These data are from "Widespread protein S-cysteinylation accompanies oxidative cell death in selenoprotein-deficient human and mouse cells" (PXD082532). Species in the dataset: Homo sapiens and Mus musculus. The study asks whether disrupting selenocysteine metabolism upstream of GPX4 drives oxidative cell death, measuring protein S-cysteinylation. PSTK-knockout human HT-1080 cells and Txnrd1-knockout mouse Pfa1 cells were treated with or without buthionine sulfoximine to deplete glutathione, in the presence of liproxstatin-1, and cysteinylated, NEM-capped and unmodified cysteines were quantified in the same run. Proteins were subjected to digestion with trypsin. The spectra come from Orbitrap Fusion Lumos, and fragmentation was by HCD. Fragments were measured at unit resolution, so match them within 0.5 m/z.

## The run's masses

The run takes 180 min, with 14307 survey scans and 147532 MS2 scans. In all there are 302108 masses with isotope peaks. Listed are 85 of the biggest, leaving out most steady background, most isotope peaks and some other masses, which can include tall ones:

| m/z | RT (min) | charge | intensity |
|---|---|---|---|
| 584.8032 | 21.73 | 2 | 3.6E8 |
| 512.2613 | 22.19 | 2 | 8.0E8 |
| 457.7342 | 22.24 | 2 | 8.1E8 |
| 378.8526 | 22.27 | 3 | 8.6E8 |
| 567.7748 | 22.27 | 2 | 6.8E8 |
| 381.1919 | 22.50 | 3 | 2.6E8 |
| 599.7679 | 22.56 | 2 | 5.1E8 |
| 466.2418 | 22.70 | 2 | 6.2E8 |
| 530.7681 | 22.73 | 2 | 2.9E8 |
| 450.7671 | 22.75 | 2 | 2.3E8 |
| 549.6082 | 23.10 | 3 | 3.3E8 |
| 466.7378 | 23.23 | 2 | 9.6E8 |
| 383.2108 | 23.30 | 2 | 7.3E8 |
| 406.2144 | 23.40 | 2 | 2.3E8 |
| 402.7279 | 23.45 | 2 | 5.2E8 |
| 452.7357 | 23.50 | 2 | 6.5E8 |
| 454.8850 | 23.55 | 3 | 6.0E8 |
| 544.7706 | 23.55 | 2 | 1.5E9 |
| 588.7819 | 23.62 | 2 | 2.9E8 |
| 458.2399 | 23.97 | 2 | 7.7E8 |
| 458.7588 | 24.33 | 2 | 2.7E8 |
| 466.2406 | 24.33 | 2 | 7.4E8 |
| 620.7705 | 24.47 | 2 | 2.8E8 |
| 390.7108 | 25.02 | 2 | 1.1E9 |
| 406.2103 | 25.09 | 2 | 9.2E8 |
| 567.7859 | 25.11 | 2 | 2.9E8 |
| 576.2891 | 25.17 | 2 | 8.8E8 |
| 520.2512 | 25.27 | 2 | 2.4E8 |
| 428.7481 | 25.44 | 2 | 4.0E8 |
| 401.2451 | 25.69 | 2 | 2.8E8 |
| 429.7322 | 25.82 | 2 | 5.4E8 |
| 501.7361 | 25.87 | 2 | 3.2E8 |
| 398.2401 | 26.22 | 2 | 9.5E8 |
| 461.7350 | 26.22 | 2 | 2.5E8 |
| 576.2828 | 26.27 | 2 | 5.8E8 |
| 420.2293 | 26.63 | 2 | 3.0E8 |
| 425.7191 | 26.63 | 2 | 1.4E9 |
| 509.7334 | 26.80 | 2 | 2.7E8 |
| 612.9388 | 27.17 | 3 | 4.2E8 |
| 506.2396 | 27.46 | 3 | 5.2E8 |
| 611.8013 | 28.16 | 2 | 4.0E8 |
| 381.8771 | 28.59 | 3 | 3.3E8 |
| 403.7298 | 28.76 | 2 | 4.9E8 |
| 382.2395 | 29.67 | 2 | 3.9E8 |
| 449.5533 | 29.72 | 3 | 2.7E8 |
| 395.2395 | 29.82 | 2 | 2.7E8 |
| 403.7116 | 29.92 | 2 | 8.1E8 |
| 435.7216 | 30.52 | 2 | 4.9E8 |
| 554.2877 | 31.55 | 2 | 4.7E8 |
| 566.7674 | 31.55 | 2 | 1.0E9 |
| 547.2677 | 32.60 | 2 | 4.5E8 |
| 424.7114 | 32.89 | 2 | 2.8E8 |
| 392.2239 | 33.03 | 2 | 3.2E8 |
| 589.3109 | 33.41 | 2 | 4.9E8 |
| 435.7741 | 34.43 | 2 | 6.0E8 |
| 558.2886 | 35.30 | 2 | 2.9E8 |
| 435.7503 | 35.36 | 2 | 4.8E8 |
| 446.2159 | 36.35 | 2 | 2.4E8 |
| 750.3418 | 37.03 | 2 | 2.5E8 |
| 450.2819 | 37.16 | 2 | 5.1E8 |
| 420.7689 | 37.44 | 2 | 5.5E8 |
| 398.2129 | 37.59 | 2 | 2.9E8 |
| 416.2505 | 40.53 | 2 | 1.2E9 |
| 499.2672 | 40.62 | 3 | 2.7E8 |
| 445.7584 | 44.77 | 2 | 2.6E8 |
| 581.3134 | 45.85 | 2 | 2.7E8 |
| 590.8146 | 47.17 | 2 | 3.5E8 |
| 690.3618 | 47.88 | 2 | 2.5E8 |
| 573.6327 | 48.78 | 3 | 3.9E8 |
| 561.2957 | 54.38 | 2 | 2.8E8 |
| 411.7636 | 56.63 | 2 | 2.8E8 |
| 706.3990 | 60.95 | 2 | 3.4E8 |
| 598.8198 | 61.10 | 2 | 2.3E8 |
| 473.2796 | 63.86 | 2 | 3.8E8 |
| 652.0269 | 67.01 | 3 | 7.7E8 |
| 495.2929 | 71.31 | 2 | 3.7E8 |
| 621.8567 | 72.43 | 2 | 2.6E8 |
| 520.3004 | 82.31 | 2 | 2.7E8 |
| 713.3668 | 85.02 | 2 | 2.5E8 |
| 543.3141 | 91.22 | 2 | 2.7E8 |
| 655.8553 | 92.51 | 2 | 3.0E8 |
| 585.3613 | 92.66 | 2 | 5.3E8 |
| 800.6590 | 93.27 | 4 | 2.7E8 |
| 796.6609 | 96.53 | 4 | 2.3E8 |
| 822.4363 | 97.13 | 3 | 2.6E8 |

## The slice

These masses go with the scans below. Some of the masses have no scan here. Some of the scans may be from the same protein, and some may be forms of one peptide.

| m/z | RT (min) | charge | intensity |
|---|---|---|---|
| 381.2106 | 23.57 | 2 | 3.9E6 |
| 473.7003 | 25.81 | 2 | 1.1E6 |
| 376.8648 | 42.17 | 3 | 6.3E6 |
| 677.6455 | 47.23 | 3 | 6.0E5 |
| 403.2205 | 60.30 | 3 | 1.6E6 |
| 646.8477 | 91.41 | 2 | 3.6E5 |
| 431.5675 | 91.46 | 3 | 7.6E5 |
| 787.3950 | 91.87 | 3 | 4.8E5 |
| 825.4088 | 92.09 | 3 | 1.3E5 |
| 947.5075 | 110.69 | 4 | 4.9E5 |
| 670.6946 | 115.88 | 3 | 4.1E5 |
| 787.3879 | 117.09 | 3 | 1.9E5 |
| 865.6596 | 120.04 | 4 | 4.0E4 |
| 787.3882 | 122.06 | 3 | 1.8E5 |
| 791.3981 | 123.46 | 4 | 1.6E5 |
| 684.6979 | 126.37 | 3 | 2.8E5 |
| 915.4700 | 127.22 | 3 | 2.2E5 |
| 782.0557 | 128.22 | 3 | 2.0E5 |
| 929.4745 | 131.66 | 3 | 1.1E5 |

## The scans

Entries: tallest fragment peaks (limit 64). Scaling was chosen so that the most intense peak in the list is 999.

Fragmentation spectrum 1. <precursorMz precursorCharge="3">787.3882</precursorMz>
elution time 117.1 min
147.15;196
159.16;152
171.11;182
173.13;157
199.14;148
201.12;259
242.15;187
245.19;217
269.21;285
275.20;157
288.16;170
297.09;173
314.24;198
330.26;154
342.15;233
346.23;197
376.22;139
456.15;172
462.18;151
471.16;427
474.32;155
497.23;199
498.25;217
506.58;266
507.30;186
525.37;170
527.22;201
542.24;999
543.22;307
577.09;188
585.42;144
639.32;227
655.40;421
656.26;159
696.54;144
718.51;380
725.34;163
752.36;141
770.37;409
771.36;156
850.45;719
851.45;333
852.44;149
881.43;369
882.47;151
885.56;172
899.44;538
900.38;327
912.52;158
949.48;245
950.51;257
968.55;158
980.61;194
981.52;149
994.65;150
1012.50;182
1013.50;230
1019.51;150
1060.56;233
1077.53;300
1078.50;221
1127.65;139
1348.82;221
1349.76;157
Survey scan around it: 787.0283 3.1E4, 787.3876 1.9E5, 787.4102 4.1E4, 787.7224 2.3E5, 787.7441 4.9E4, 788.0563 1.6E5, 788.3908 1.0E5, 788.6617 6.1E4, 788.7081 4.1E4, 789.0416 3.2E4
Match: C[Nethylmaleimide]IEALDELASLQVTM[Oxidation]QQAQK [99%]
Source protein: PC4 and SFRS1-interacting protein (PSIP1, O75475, Homo sapiens)
Peak identities: 147.15 is y(1), 275.20 is y(2), 346.23 is y(3), 474.32 is y(4), 850.45 is y(7), 949.48 is y(8), 1077.53 is y(9), 639.32 is y(11)(2+), 1348.82 is y(12), 342.15 is b(2), 471.16 is b(3), 542.24 is b(4), 655.40 is b(5), 770.37 is b(6), 899.44 is b(7), 1012.50 is b(8), 1060.56 is y(9)-NH3, 752.36 is b(6)-H2O, 881.43 is b(7)-H2O, 201.12 is a(1), 314.24 is a(2), 543.22 is b(4) isotope, 656.26 is b(5) isotope, 771.36 is b(6) isotope, 851.45 is y(7) isotope, 882.47 is b(7)-H2O isotope, 900.38 is b(7) isotope, 1078.50 is y(9) isotope, 1349.76 is y(12) isotope

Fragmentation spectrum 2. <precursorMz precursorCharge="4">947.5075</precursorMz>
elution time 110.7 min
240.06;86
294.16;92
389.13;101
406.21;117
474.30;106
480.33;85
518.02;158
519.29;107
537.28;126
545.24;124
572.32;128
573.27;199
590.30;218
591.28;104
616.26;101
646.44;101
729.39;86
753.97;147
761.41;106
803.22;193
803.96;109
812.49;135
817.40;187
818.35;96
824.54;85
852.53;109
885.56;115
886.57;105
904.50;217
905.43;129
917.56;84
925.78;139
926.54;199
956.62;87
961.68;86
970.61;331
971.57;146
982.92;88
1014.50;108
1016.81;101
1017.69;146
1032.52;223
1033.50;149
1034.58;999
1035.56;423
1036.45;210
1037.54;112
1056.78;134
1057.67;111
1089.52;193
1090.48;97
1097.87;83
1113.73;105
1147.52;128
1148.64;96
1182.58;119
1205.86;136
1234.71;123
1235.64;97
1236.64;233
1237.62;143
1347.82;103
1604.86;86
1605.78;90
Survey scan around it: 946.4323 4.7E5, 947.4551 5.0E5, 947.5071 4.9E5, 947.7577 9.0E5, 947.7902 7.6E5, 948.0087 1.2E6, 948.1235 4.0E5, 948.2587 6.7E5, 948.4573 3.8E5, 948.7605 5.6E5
Match: NSFGLAPAAPLQVHAPLSPNQTVEISLPLSTVGSVM[Oxidation]K [90%]
Source protein: AP-1 complex subunit beta-1 (AP1B1, Q10567, Homo sapiens)
Peak identities: 294.16 is y(2), 480.33 is y(4), 537.28 is y(5), 824.54 is y(8), 1034.58 is y(10), 518.02 is y(10)(2+), 1234.71 is y(12), 1347.82 is y(13), 406.21 is b(4), 519.29 is b(5), 590.30 is b(6), 926.54 is b(10), 389.13 is b(4)-NH3, 572.32 is b(6)-H2O, 573.27 is b(6)-NH3, 812.49 is b(9)-NH3, 591.28 is b(6) isotope, 1035.56 is y(10) isotope, 1235.64 is y(12) isotope

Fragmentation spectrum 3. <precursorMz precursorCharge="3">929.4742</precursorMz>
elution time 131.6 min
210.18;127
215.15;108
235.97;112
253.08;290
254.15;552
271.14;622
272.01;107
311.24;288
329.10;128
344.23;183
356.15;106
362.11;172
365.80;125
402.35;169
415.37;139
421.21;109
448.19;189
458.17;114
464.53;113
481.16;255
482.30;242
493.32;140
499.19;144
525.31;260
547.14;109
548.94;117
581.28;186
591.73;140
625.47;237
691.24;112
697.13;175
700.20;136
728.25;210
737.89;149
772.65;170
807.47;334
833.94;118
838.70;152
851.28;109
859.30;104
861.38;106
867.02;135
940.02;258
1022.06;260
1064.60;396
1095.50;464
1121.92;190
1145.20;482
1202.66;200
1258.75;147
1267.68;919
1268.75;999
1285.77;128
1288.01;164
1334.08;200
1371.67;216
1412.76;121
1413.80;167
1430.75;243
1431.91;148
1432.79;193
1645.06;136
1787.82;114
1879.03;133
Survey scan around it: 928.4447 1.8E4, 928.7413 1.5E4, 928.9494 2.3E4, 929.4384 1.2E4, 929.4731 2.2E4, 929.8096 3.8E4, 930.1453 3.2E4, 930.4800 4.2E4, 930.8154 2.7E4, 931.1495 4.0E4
Match: no confident match

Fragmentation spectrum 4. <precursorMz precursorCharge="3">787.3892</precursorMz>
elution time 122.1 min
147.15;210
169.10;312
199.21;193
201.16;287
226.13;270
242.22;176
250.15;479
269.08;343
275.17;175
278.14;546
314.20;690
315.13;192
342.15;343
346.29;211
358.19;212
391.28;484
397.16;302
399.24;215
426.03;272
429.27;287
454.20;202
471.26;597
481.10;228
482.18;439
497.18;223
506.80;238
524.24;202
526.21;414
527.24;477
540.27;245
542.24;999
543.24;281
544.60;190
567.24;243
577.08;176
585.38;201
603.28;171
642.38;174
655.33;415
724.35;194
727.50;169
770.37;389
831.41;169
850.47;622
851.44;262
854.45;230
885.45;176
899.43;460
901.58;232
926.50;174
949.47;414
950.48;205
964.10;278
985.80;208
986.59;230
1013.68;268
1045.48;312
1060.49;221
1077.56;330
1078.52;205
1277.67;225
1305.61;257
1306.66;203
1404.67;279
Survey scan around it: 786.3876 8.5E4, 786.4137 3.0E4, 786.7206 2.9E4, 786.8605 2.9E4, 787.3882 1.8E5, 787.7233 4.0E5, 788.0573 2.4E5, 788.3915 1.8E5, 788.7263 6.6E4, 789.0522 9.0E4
Same precursor as scan 1, but 5 min later. The peaks in common include scan 1's b(6), b(7), y(1), y(2), y(3), y(7), y(8) and y(9).
Match: C[Nethylmaleimide]IEALDELASLQVTM[Oxidation]QQAQK [99%]
Source protein: PC4 and SFRS1-interacting protein (PSIP1, O75475, Homo sapiens)
Peak identities: 147.15 is y(1), 275.17 is y(2), 346.29 is y(3), 850.47 is y(7), 426.03 is y(7)(2+), 949.47 is y(8), 1077.56 is y(9), 1277.67 is y(11), 342.15 is b(2), 471.26 is b(3), 542.24 is b(4), 655.33 is b(5), 770.37 is b(6), 899.43 is b(7), 506.80 is b(8)(2+), 642.38 is b(11)(2+), 1060.49 is y(9)-NH3, 524.24 is b(4)-H2O, 201.16 is a(1), 314.20 is a(2), 543.24 is b(4) isotope, 851.44 is y(7) isotope, 950.48 is y(8) isotope, 1078.52 is y(9) isotope

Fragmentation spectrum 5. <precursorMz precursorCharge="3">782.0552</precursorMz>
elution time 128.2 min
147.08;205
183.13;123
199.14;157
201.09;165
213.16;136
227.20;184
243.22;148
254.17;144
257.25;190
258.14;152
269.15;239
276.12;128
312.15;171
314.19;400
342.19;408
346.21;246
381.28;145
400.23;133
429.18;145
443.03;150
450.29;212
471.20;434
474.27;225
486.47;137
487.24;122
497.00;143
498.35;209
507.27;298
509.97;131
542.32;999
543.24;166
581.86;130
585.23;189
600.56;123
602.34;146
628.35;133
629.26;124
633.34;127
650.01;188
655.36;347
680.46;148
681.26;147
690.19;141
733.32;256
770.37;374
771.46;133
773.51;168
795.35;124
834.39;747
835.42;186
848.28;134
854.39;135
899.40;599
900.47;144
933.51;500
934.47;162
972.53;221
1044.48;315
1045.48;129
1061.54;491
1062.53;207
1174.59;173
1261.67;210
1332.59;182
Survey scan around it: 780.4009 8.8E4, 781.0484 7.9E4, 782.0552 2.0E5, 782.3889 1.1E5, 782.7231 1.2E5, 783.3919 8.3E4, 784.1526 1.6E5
Against scan 1, this peptide measures about 16.00 Da lighter. The peaks in common include that scan's b(3), b(4), b(5), b(6), b(7), y(1), y(3) and y(4). Moved by the same mass: that scan's y(7) to 834.39, y(8) to 933.51, y(9) to 1061.54, y(12) to 1332.59.
Match: C[Nethylmaleimide]IEALDELASLQVTMQQAQK [99%]
Source protein: PC4 and SFRS1-interacting protein (PSIP1, O75475, Homo sapiens)
Peak identities: 147.08 is y(1), 346.21 is y(3), 474.27 is y(4), 602.34 is y(5), 733.32 is y(6), 834.39 is y(7), 933.51 is y(8), 1061.54 is y(9), 1174.59 is y(10), 1261.67 is y(11), 1332.59 is y(12), 342.19 is b(2), 471.20 is b(3), 542.32 is b(4), 655.36 is b(5), 770.37 is b(6), 899.40 is b(7), 633.34 is b(11)-H2O(2+), 201.09 is a(1), 314.19 is a(2), 543.24 is b(4) isotope, 771.46 is b(6) isotope, 835.42 is y(7) isotope, 900.47 is b(7) isotope, 934.47 is y(8) isotope, 1062.53 is y(9) isotope

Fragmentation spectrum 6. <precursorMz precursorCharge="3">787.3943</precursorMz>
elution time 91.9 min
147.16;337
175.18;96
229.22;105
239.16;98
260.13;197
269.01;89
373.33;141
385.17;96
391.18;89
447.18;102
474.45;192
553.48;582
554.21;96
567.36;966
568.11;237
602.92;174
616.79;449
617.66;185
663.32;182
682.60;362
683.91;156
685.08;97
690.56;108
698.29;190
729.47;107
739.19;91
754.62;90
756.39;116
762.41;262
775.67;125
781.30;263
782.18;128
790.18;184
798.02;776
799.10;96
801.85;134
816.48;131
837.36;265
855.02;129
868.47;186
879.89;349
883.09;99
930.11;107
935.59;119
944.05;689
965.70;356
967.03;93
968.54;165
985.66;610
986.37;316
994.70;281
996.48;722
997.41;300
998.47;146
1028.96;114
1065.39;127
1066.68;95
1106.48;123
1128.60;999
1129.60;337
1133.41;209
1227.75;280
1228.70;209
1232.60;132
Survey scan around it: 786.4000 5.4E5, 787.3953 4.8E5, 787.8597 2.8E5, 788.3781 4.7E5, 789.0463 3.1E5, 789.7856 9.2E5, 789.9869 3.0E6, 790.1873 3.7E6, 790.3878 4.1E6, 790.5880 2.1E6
Match: C[Nethylmaleimide]RAPEVSQHVYQAYETILK [99%]
Source protein: AP-1 complex subunit beta-1 (AP1B1, Q10567, Homo sapiens)
Peak identities: 147.16 is y(1), 260.13 is y(2), 373.33 is y(3), 474.45 is y(4), 837.36 is y(7), 965.70 is y(8), 1128.60 is y(9), 1227.75 is y(10), 1066.68 is y(18)(2+), 385.17 is b(2), 553.48 is b(4), 391.18 is b(6)(2+), 868.47 is b(7), 996.48 is b(8), 1133.41 is b(9), 567.36 is b(9)(2+), 1232.60 is b(10), 616.79 is b(10)(2+), 698.29 is b(11)(2+), 762.41 is b(12)(2+), 798.02 is b(13)(2+), 879.89 is b(14)(2+), 944.05 is b(15)(2+), 994.70 is b(16)(2+), 985.66 is b(16)-H2O(2+), 968.54 is a(8), 682.60 is y(11)(2+) or b(5), 997.41 is b(8) isotope, 1129.60 is y(9) isotope, 1228.70 is y(10) isotope

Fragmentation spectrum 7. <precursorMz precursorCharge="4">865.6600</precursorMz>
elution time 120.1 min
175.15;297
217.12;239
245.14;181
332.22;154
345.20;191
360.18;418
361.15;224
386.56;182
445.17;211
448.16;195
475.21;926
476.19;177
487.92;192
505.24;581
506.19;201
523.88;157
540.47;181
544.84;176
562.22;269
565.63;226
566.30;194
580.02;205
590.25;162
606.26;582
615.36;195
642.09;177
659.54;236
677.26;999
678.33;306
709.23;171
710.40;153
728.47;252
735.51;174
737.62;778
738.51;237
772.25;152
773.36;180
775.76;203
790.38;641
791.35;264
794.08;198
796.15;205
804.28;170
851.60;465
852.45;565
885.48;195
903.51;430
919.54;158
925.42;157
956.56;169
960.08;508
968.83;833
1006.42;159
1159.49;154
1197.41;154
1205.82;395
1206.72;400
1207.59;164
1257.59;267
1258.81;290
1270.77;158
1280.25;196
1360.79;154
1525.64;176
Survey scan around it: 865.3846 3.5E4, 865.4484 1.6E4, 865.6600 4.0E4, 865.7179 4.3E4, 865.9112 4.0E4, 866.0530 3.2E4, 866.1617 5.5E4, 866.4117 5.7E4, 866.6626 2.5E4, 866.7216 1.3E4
Match: VAHLGC[Nethylmaleimide]HSDLVTDLDFSPFDDFLLATGSADR [99%]
Source protein: Coronin-7 (CORO7, P57737, Homo sapiens)
Peak identities: 175.15 is y(1), 361.15 is y(3), 448.16 is y(4), 505.24 is y(5), 606.26 is y(6), 677.26 is y(7), 790.38 is y(8), 903.51 is y(9), 580.02 is b(10)(2+), 1257.59 is b(11), 737.62 is b(13)(2+), 794.08 is b(14)(2+), 851.60 is b(15)(2+), 925.42 is b(16)(2+), 968.83 is b(17)(2+), 1205.82 is b(21)(2+), 804.28 is b(21)(3+), 773.36 is y(8)-NH3, 885.48 is y(9)-H2O, 506.19 is y(5) isotope, 678.33 is y(7) isotope, 791.35 is y(8) isotope

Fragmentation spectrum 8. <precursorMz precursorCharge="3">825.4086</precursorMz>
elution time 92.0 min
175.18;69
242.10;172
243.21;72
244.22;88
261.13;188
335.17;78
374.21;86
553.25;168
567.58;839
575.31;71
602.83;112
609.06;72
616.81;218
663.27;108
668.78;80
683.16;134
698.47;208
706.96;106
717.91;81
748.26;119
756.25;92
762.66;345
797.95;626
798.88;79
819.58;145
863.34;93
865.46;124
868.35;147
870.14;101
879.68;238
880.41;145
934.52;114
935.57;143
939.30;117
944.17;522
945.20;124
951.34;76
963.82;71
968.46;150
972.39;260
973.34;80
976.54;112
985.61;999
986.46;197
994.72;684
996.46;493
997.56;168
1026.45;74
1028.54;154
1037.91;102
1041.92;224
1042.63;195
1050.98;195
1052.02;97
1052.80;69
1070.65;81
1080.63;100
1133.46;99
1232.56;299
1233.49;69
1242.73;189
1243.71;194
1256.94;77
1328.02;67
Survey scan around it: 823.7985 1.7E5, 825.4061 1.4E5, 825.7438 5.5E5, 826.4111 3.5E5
Against scan 6, this peptide measures about 114.04 Da heavier. Recurring here: scan 6's b(10), b(10)(2+), b(11)(2+), b(12)(2+), b(13)(2+), b(14)(2+), b(15)(2+) and b(16)(2+). Moved by the same mass: that scan's y(1) to 261.13 (y(2) here), y(2) to 374.21 (y(3) here), y(9) to 1242.73 (y(10) here).
Match: C[Nethylmaleimide]RAPEVSQHVYQAYETILKN [99%]
Source protein: AP-1 complex subunit beta-1 (AP1B1, Q10567, Homo sapiens)
Peak identities: 261.13 is y(2), 374.21 is y(3), 880.41 is y(7), 1242.73 is y(10), 553.25 is b(4), 868.35 is b(7), 996.46 is b(8), 1133.46 is b(9), 567.58 is b(9)(2+), 1232.56 is b(10), 616.81 is b(10)(2+), 698.47 is b(11)(2+), 762.66 is b(12)(2+), 797.95 is b(13)(2+), 879.68 is b(14)(2+), 944.17 is b(15)(2+), 994.72 is b(16)(2+), 1050.98 is b(17)(2+), 863.34 is y(7)-NH3, 934.52 is y(8)-NH3, 985.61 is b(16)-H2O(2+), 968.46 is a(8), 819.58 is prec-H2O(3+), 997.56 is b(8) isotope, 1233.49 is b(10) isotope

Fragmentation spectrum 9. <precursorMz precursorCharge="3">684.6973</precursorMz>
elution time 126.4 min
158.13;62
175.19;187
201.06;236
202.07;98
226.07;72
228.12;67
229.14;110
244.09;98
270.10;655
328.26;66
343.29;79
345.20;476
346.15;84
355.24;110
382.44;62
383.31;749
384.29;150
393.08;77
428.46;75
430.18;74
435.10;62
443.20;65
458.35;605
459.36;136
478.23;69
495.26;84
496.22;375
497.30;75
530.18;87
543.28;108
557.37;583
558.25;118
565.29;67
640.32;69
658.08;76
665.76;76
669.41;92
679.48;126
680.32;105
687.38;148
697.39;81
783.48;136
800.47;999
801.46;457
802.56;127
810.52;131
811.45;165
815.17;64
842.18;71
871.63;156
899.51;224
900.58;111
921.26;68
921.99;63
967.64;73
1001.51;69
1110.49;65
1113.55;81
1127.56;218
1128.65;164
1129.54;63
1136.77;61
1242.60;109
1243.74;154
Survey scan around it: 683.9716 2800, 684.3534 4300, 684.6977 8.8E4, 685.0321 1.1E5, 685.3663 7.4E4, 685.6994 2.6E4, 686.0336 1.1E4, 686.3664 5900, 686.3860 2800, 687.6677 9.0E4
Match: [Acetyl]-LNIISNLDC[Nethylmaleimide]VNEVIGIR [85%]
Source protein: Serine/threonine-protein phosphatase 2A 65 kDa regulatory subunit A alpha isoform (PPP2R1A, P30153, Homo sapiens) (or a close relative)
Peak identities: 175.19 is y(1), 345.20 is y(3), 458.35 is y(4), 557.37 is y(5), 800.47 is y(7), 899.51 is y(8), 1127.56 is y(9), 1242.60 is y(10), 270.10 is b(2), 383.31 is b(3), 496.22 is b(4), 697.39 is b(6), 810.52 is b(7), 158.13 is y(1)-NH3, 328.26 is y(3)-NH3, 783.48 is y(7)-NH3, 478.23 is b(4)-H2O, 565.29 is b(5)-H2O, 355.24 is a(3), 384.29 is b(3) isotope, 459.36 is y(4) isotope, 497.30 is b(4) isotope, 558.25 is y(5) isotope, 801.46 is y(7) isotope, 900.58 is y(8) isotope, 1128.65 is y(9) isotope

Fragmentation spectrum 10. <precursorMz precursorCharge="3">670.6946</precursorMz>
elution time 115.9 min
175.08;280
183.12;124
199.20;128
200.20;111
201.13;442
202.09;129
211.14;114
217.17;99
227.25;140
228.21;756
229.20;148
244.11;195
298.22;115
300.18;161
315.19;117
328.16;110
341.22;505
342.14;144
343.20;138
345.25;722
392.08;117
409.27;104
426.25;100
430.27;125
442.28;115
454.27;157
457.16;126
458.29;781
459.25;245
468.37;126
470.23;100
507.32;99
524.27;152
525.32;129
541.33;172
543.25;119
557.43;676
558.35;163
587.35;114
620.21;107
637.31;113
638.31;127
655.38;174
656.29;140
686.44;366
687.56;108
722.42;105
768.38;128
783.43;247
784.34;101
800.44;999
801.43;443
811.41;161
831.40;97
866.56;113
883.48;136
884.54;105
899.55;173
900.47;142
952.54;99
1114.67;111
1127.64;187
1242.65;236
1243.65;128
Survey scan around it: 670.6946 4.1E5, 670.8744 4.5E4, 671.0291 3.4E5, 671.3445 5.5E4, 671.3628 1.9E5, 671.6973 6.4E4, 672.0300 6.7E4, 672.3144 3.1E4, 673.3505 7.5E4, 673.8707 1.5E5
Relative to scan 9, the neutral mass is about 42.01 Da lighter. The peaks in common include that scan's y(1), y(3), y(4), y(5), y(7), y(8), y(9) and y(10). Shifted by that mass: that scan's b(2) to 228.21, b(3) to 341.22, b(4) to 454.27, b(6) to 655.38.
Match: LNIISNLDC[Nethylmaleimide]VNEVIGIR [99%]
Source protein: Serine/threonine-protein phosphatase 2A 65 kDa regulatory subunit A alpha isoform (PPP2R1A, P30153, Homo sapiens) (or a close relative)
Peak identities: 175.08 is y(1), 345.25 is y(3), 458.29 is y(4), 557.43 is y(5), 686.44 is y(6), 800.44 is y(7), 899.55 is y(8), 1127.64 is y(9), 1242.65 is y(10), 228.21 is b(2), 341.22 is b(3), 454.27 is b(4), 541.33 is b(5), 655.38 is b(6), 883.48 is b(8), 442.28 is b(8)(2+), 783.43 is y(7)-NH3, 211.14 is b(2)-NH3, 328.16 is y(3)-NH3 or b(6)(2+), 459.25 is y(4) isotope, 558.35 is y(5) isotope, 687.56 is y(6) isotope, 784.34 is y(7)-NH3 isotope, 801.43 is y(7) isotope, 1243.65 is y(10) isotope

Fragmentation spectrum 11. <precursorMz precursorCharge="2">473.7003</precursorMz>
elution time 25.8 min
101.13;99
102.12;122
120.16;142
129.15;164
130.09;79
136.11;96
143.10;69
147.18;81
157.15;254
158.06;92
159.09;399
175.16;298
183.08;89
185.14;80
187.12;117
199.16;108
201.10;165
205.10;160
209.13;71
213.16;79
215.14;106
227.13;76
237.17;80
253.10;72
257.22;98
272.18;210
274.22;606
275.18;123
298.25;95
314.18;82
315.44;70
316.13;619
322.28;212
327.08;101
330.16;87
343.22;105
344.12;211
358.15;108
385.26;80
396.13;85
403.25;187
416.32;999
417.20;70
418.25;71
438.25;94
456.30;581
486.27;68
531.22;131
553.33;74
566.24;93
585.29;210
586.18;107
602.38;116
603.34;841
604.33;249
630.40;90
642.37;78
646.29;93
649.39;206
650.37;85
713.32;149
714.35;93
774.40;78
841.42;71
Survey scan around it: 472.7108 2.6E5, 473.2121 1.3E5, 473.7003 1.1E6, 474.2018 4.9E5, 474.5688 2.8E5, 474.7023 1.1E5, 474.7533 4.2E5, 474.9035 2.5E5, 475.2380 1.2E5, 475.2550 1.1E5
Match: DC[Nethylmaleimide]EAEVR [95%]
Source protein: Serine/threonine-protein phosphatase 2A 65 kDa regulatory subunit A alpha isoform (PPP2R1A, P30153, Homo sapiens) (or a close relative)
Peak identities: 175.16 is y(1), 274.22 is y(2), 403.25 is y(3), 603.34 is y(5), 416.32 is y(6)(2+), 344.12 is b(2), 157.15 is y(1)-H2O, 257.22 is y(2)-NH3, 385.26 is y(3)-H2O, 585.29 is y(5)-H2O, 316.13 is a(2), 586.18 is y(5)-H2O isotope, 604.33 is y(5) isotope

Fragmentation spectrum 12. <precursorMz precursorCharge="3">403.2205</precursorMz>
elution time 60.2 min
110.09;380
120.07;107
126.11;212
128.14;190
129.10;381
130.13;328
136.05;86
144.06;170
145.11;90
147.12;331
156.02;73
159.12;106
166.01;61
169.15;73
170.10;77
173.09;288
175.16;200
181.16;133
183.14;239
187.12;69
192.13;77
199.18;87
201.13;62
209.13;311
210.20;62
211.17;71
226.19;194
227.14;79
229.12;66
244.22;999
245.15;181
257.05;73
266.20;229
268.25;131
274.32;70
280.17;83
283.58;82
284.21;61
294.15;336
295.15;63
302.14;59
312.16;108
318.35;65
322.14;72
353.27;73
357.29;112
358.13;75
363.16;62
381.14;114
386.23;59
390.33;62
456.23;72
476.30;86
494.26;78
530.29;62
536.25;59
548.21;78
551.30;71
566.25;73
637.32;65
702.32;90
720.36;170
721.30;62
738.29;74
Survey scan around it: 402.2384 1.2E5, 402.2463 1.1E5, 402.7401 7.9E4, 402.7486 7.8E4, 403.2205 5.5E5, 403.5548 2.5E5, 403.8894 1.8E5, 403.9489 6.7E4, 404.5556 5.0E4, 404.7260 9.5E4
Match: [Acetyl]-EWAHATIIPK [90%]
Source protein: Serine/threonine-protein phosphatase 2A 65 kDa regulatory subunit A alpha isoform (PPP2R1A, P30153, Homo sapiens)
Peak identities: 147.12 is y(1), 244.22 is y(2), 357.29 is y(3), 390.33 is y(7)(2+), 566.25 is b(4), 283.58 is b(4)(2+), 637.32 is b(5), 738.29 is b(6), 129.10 is y(1)-H2O, 226.19 is y(2)-H2O, 720.36 is b(6)-H2O, 144.06 is a(1), 110.09 is immonium H, 159.12 is immonium W, 721.30 is b(6)-H2O isotope

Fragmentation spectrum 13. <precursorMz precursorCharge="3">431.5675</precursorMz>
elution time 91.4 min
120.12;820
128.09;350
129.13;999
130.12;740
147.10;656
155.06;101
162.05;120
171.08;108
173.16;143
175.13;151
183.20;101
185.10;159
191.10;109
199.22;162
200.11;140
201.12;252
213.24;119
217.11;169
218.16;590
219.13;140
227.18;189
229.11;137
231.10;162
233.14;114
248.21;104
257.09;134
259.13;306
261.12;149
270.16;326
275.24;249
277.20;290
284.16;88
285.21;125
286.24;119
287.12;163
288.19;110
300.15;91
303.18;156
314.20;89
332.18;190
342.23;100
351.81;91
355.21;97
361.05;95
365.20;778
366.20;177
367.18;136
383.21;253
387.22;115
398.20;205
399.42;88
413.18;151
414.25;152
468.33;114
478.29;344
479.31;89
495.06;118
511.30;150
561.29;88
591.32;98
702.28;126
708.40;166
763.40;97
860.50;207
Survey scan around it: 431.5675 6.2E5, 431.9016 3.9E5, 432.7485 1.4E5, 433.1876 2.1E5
Match: [Acetyl]-DFKPGDLIFAK [85%]
Source protein: PC4 and SFRS1-interacting protein (PSIP1, O75475, Homo sapiens)
Peak identities: 147.10 is y(1), 218.16 is y(2), 365.20 is y(3), 478.29 is y(4), 591.32 is y(5), 763.40 is y(7), 860.50 is y(8), 495.06 is y(9)(2+), 217.11 is b(3)(2+), 702.28 is b(6), 351.81 is b(6)(2+), 129.13 is y(1)-H2O, 201.12 is y(2)-NH3, 287.12 is b(2)-H2O, 120.12 is immonium F, 366.20 is y(3) isotope, 479.31 is y(4) isotope

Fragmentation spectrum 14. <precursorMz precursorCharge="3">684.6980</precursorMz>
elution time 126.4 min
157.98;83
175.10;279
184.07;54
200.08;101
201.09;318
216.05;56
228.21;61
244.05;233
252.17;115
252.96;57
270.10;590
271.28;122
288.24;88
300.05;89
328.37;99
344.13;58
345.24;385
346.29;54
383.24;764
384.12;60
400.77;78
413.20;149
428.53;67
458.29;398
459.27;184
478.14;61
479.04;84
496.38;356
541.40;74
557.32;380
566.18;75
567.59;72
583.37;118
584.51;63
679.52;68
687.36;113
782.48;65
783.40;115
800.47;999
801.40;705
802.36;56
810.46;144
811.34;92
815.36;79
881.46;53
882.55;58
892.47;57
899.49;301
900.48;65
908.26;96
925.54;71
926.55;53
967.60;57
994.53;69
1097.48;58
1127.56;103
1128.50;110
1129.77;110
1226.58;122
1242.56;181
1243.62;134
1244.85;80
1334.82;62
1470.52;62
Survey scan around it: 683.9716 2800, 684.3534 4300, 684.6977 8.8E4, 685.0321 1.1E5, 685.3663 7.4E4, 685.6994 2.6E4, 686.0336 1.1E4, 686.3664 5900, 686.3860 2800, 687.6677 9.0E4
Same precursor as scan 9 and at about the same time. Shared peaks include that scan's y(1), y(3), y(4), y(5), y(7), y(8), y(9) and y(10).
Match: [Acetyl]-LNIISNLDC[Nethylmaleimide]VNEVIGIR [85%]
Source protein: Serine/threonine-protein phosphatase 2A 65 kDa regulatory subunit A alpha isoform (PPP2R1A, P30153, Homo sapiens) (or a close relative)
Peak identities: 175.10 is y(1), 288.24 is y(2), 345.24 is y(3), 458.29 is y(4), 557.32 is y(5), 800.47 is y(7), 400.77 is y(7)(2+), 899.49 is y(8), 1127.56 is y(9), 1242.56 is y(10), 892.47 is y(15)(2+), 270.10 is b(2), 383.24 is b(3), 496.38 is b(4), 583.37 is b(5), 810.46 is b(7), 925.54 is b(8), 157.98 is y(1)-NH3, 783.40 is y(7)-NH3, 881.46 is y(8)-H2O, 882.55 is y(8)-NH3, 252.17 is b(2)-H2O, 384.12 is b(3) isotope, 811.34 is b(7) isotope, 900.48 is y(8) isotope, 926.55 is b(8) isotope, 1243.62 is y(10) isotope

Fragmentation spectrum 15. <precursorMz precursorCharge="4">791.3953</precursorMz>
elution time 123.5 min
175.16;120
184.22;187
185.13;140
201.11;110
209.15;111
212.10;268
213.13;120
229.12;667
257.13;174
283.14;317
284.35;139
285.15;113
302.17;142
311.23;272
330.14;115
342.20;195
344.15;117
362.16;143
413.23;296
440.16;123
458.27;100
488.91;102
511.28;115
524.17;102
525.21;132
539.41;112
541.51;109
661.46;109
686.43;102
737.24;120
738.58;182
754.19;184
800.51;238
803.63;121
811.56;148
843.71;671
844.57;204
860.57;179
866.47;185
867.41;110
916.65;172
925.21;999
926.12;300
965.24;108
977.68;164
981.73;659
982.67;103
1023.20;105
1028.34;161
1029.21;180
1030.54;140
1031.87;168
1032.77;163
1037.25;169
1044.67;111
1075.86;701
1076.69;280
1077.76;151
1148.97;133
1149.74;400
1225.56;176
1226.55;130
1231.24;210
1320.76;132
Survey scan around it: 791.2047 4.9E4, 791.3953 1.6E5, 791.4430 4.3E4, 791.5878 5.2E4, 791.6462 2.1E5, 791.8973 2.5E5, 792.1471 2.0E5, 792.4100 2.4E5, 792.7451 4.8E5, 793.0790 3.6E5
Match: NNIDVFYFSTLYPLHILFVEDGKM[Oxidation]DR [99%]
Source protein: AP-1 complex subunit beta-1 (AP1B1, Q10567, Homo sapiens)
Peak identities: 175.16 is y(1), 283.14 is y(4)(2+), 737.24 is y(6), 1225.56 is y(10), 738.58 is y(12)(2+), 843.71 is y(14)(2+), 925.21 is y(15)(2+), 981.73 is y(16)(2+), 1075.86 is y(18)(2+), 229.12 is b(2), 342.20 is b(3), 1023.20 is y(17)-H2O(2+), 212.10 is b(2)-NH3, 440.16 is b(4)-NH3, 201.11 is a(2), 866.47 is b(7) or y(7), 1148.97 is y(19)(2+) or b(19)(2+), 1226.55 is y(10) isotope

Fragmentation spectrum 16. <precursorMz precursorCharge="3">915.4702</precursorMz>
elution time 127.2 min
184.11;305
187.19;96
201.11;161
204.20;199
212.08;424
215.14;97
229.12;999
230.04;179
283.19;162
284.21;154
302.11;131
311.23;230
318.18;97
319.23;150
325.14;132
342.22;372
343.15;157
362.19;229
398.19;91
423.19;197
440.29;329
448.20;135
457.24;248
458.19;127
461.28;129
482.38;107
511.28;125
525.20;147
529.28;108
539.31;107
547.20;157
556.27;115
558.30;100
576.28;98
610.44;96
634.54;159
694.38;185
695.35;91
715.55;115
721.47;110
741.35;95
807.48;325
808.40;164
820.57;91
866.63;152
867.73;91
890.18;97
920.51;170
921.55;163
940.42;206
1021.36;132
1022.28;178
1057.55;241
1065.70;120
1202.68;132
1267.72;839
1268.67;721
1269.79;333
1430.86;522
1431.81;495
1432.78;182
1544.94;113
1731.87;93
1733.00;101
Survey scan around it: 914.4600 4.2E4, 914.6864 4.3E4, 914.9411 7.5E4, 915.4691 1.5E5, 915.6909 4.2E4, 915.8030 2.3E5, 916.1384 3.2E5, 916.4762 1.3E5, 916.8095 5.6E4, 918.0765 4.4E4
Relative to scan 15, this peptide measures about 418.16 Da lighter. Recurring here: scan 15's b(2) and b(3). Shifted by that mass, divided by the ion's charge: that scan's y(6) to 319.23 (y(3) here), y(10) to 807.48 (y(7) here), y(14)(2+) to 634.54 (y(11)(2+) here), y(18)(2+) to 866.63 (y(15)(2+) here).
Match: NNIDVFYFSTLYPLHILFVEDGK [99%]
Source protein: AP-1 complex subunit beta-1 (AP1B1, Q10567, Homo sapiens)
Peak identities: 204.20 is y(2), 319.23 is y(3), 448.20 is y(4), 547.20 is y(5), 694.38 is y(6), 807.48 is y(7), 920.51 is y(8), 1057.55 is y(9), 1267.72 is y(11), 634.54 is y(11)(2+), 1430.86 is y(12), 1731.87 is y(15), 866.63 is y(15)(2+), 940.42 is y(16)(2+), 229.12 is b(2), 342.22 is b(3), 457.24 is b(4), 556.27 is b(5), 187.19 is y(2)-NH3, 212.08 is b(2)-NH3, 325.14 is b(3)-NH3, 440.29 is b(4)-NH3, 539.31 is b(5)-NH3, 201.11 is a(2), 529.28 is y(5)-H2O or y(9)(2+), 695.35 is y(6) isotope, 808.40 is y(7) isotope, 1268.67 is y(11) isotope, 1431.81 is y(12) isotope, 1733.00 is y(15) isotope

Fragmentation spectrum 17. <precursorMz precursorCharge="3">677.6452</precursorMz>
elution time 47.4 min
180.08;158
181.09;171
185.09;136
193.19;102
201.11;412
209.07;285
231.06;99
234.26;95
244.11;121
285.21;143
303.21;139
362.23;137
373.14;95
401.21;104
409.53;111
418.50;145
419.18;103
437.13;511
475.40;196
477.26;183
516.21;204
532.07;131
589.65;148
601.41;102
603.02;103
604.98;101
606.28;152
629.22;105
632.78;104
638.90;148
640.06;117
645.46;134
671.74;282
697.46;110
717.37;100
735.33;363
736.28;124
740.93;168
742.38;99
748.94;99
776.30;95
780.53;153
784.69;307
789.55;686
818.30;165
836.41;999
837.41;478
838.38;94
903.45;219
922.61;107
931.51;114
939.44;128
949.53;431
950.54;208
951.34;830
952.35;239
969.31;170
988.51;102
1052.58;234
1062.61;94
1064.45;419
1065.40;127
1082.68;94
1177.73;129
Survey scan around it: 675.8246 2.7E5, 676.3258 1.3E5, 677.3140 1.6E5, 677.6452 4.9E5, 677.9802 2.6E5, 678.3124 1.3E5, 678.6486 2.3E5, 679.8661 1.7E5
Match: QPC[Nethylmaleimide]PSESDIITEEDKSK [99%]
Source protein: PC4 and SFRS1-interacting protein (PSIP1, O75475, Homo sapiens)
Peak identities: 234.26 is y(2), 362.23 is y(3), 477.26 is y(4), 606.28 is y(5), 735.33 is y(6), 836.41 is y(7), 949.53 is y(8), 475.40 is y(8)(2+), 1062.61 is y(9), 532.07 is y(9)(2+), 1177.73 is y(10), 632.78 is y(11)(2+), 697.46 is y(12)(2+), 740.93 is y(13)(2+), 789.55 is y(14)(2+), 903.45 is y(15)(2+), 969.31 is b(8), 717.37 is y(6)-H2O, 931.51 is y(8)-H2O, 209.07 is b(2)-NH3, 437.13 is b(3)-NH3, 1064.45 is b(9)-H2O, 671.74 is prec-H2O(3+), 736.28 is y(6) isotope, 837.41 is y(7) isotope, 950.54 is y(8) isotope, 1065.40 is b(9)-H2O isotope

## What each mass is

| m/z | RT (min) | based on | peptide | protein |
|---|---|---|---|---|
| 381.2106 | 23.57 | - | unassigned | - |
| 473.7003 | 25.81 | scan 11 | DC[Nethylmaleimide]EAEVR | PPP2R1A (or a close relative) |
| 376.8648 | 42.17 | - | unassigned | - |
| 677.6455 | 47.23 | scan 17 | QPC[Nethylmaleimide]PSESDIITEEDKSK | PSIP1 |
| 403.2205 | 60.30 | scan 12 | [Acetyl]-EWAHATIIPK | PPP2R1A |
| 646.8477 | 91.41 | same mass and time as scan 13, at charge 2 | [Acetyl]-DFKPGDLIFAK | PSIP1 |
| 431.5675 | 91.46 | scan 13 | [Acetyl]-DFKPGDLIFAK | PSIP1 |
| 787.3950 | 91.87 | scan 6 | C[Nethylmaleimide]RAPEVSQHVYQAYETILK | AP1B1 |
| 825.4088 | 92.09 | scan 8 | C[Nethylmaleimide]RAPEVSQHVYQAYETILKN | AP1B1 |
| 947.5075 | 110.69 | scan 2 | NSFGLAPAAPLQVHAPLSPNQTVEISLPLSTVGSVM[Oxidation]K | AP1B1 |
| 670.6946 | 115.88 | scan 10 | LNIISNLDC[Nethylmaleimide]VNEVIGIR | PPP2R1A (or a close relative) |
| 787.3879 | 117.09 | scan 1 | C[Nethylmaleimide]IEALDELASLQVTM[Oxidation]QQAQK | PSIP1 |
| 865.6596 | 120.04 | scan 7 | VAHLGC[Nethylmaleimide]HSDLVTDLDFSPFDDFLLATGSADR | CORO7 |
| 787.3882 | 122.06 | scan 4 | C[Nethylmaleimide]IEALDELASLQVTM[Oxidation]QQAQK | PSIP1 |
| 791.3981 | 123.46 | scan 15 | NNIDVFYFSTLYPLHILFVEDGKM[Oxidation]DR | AP1B1 |
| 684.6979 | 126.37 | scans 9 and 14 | [Acetyl]-LNIISNLDC[Nethylmaleimide]VNEVIGIR | PPP2R1A (or a close relative) |
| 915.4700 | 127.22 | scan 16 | NNIDVFYFSTLYPLHILFVEDGK | AP1B1 |
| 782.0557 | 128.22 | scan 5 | C[Nethylmaleimide]IEALDELASLQVTMQQAQK | PSIP1 |
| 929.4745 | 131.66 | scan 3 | unassigned | - |

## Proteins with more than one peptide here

- Scans 1, 4, 5, 13 and 17: 3 peptides of PC4 and SFRS1-interacting protein (PSIP1, O75475, Homo sapiens). These scans cover residues 4-14, 202-218 and 373-392 of its 530 residues.
- Scans 2, 6, 8, 15 and 16: 5 peptides of AP-1 complex subunit beta-1 (AP1B1, Q10567, Homo sapiens). These scans cover residues 769-805, 818-843 and 930-949 of its 949 residues.
- Scans 9, 10, 11, 12 and 14: 3 peptides of Serine/threonine-protein phosphatase 2A 65 kDa regulatory subunit A alpha isoform (PPP2R1A, P30153, Homo sapiens). These scans cover residues 293-299, 382-398 and 476-485 of its 589 residues. 2 of the peptides could also come from a close relative.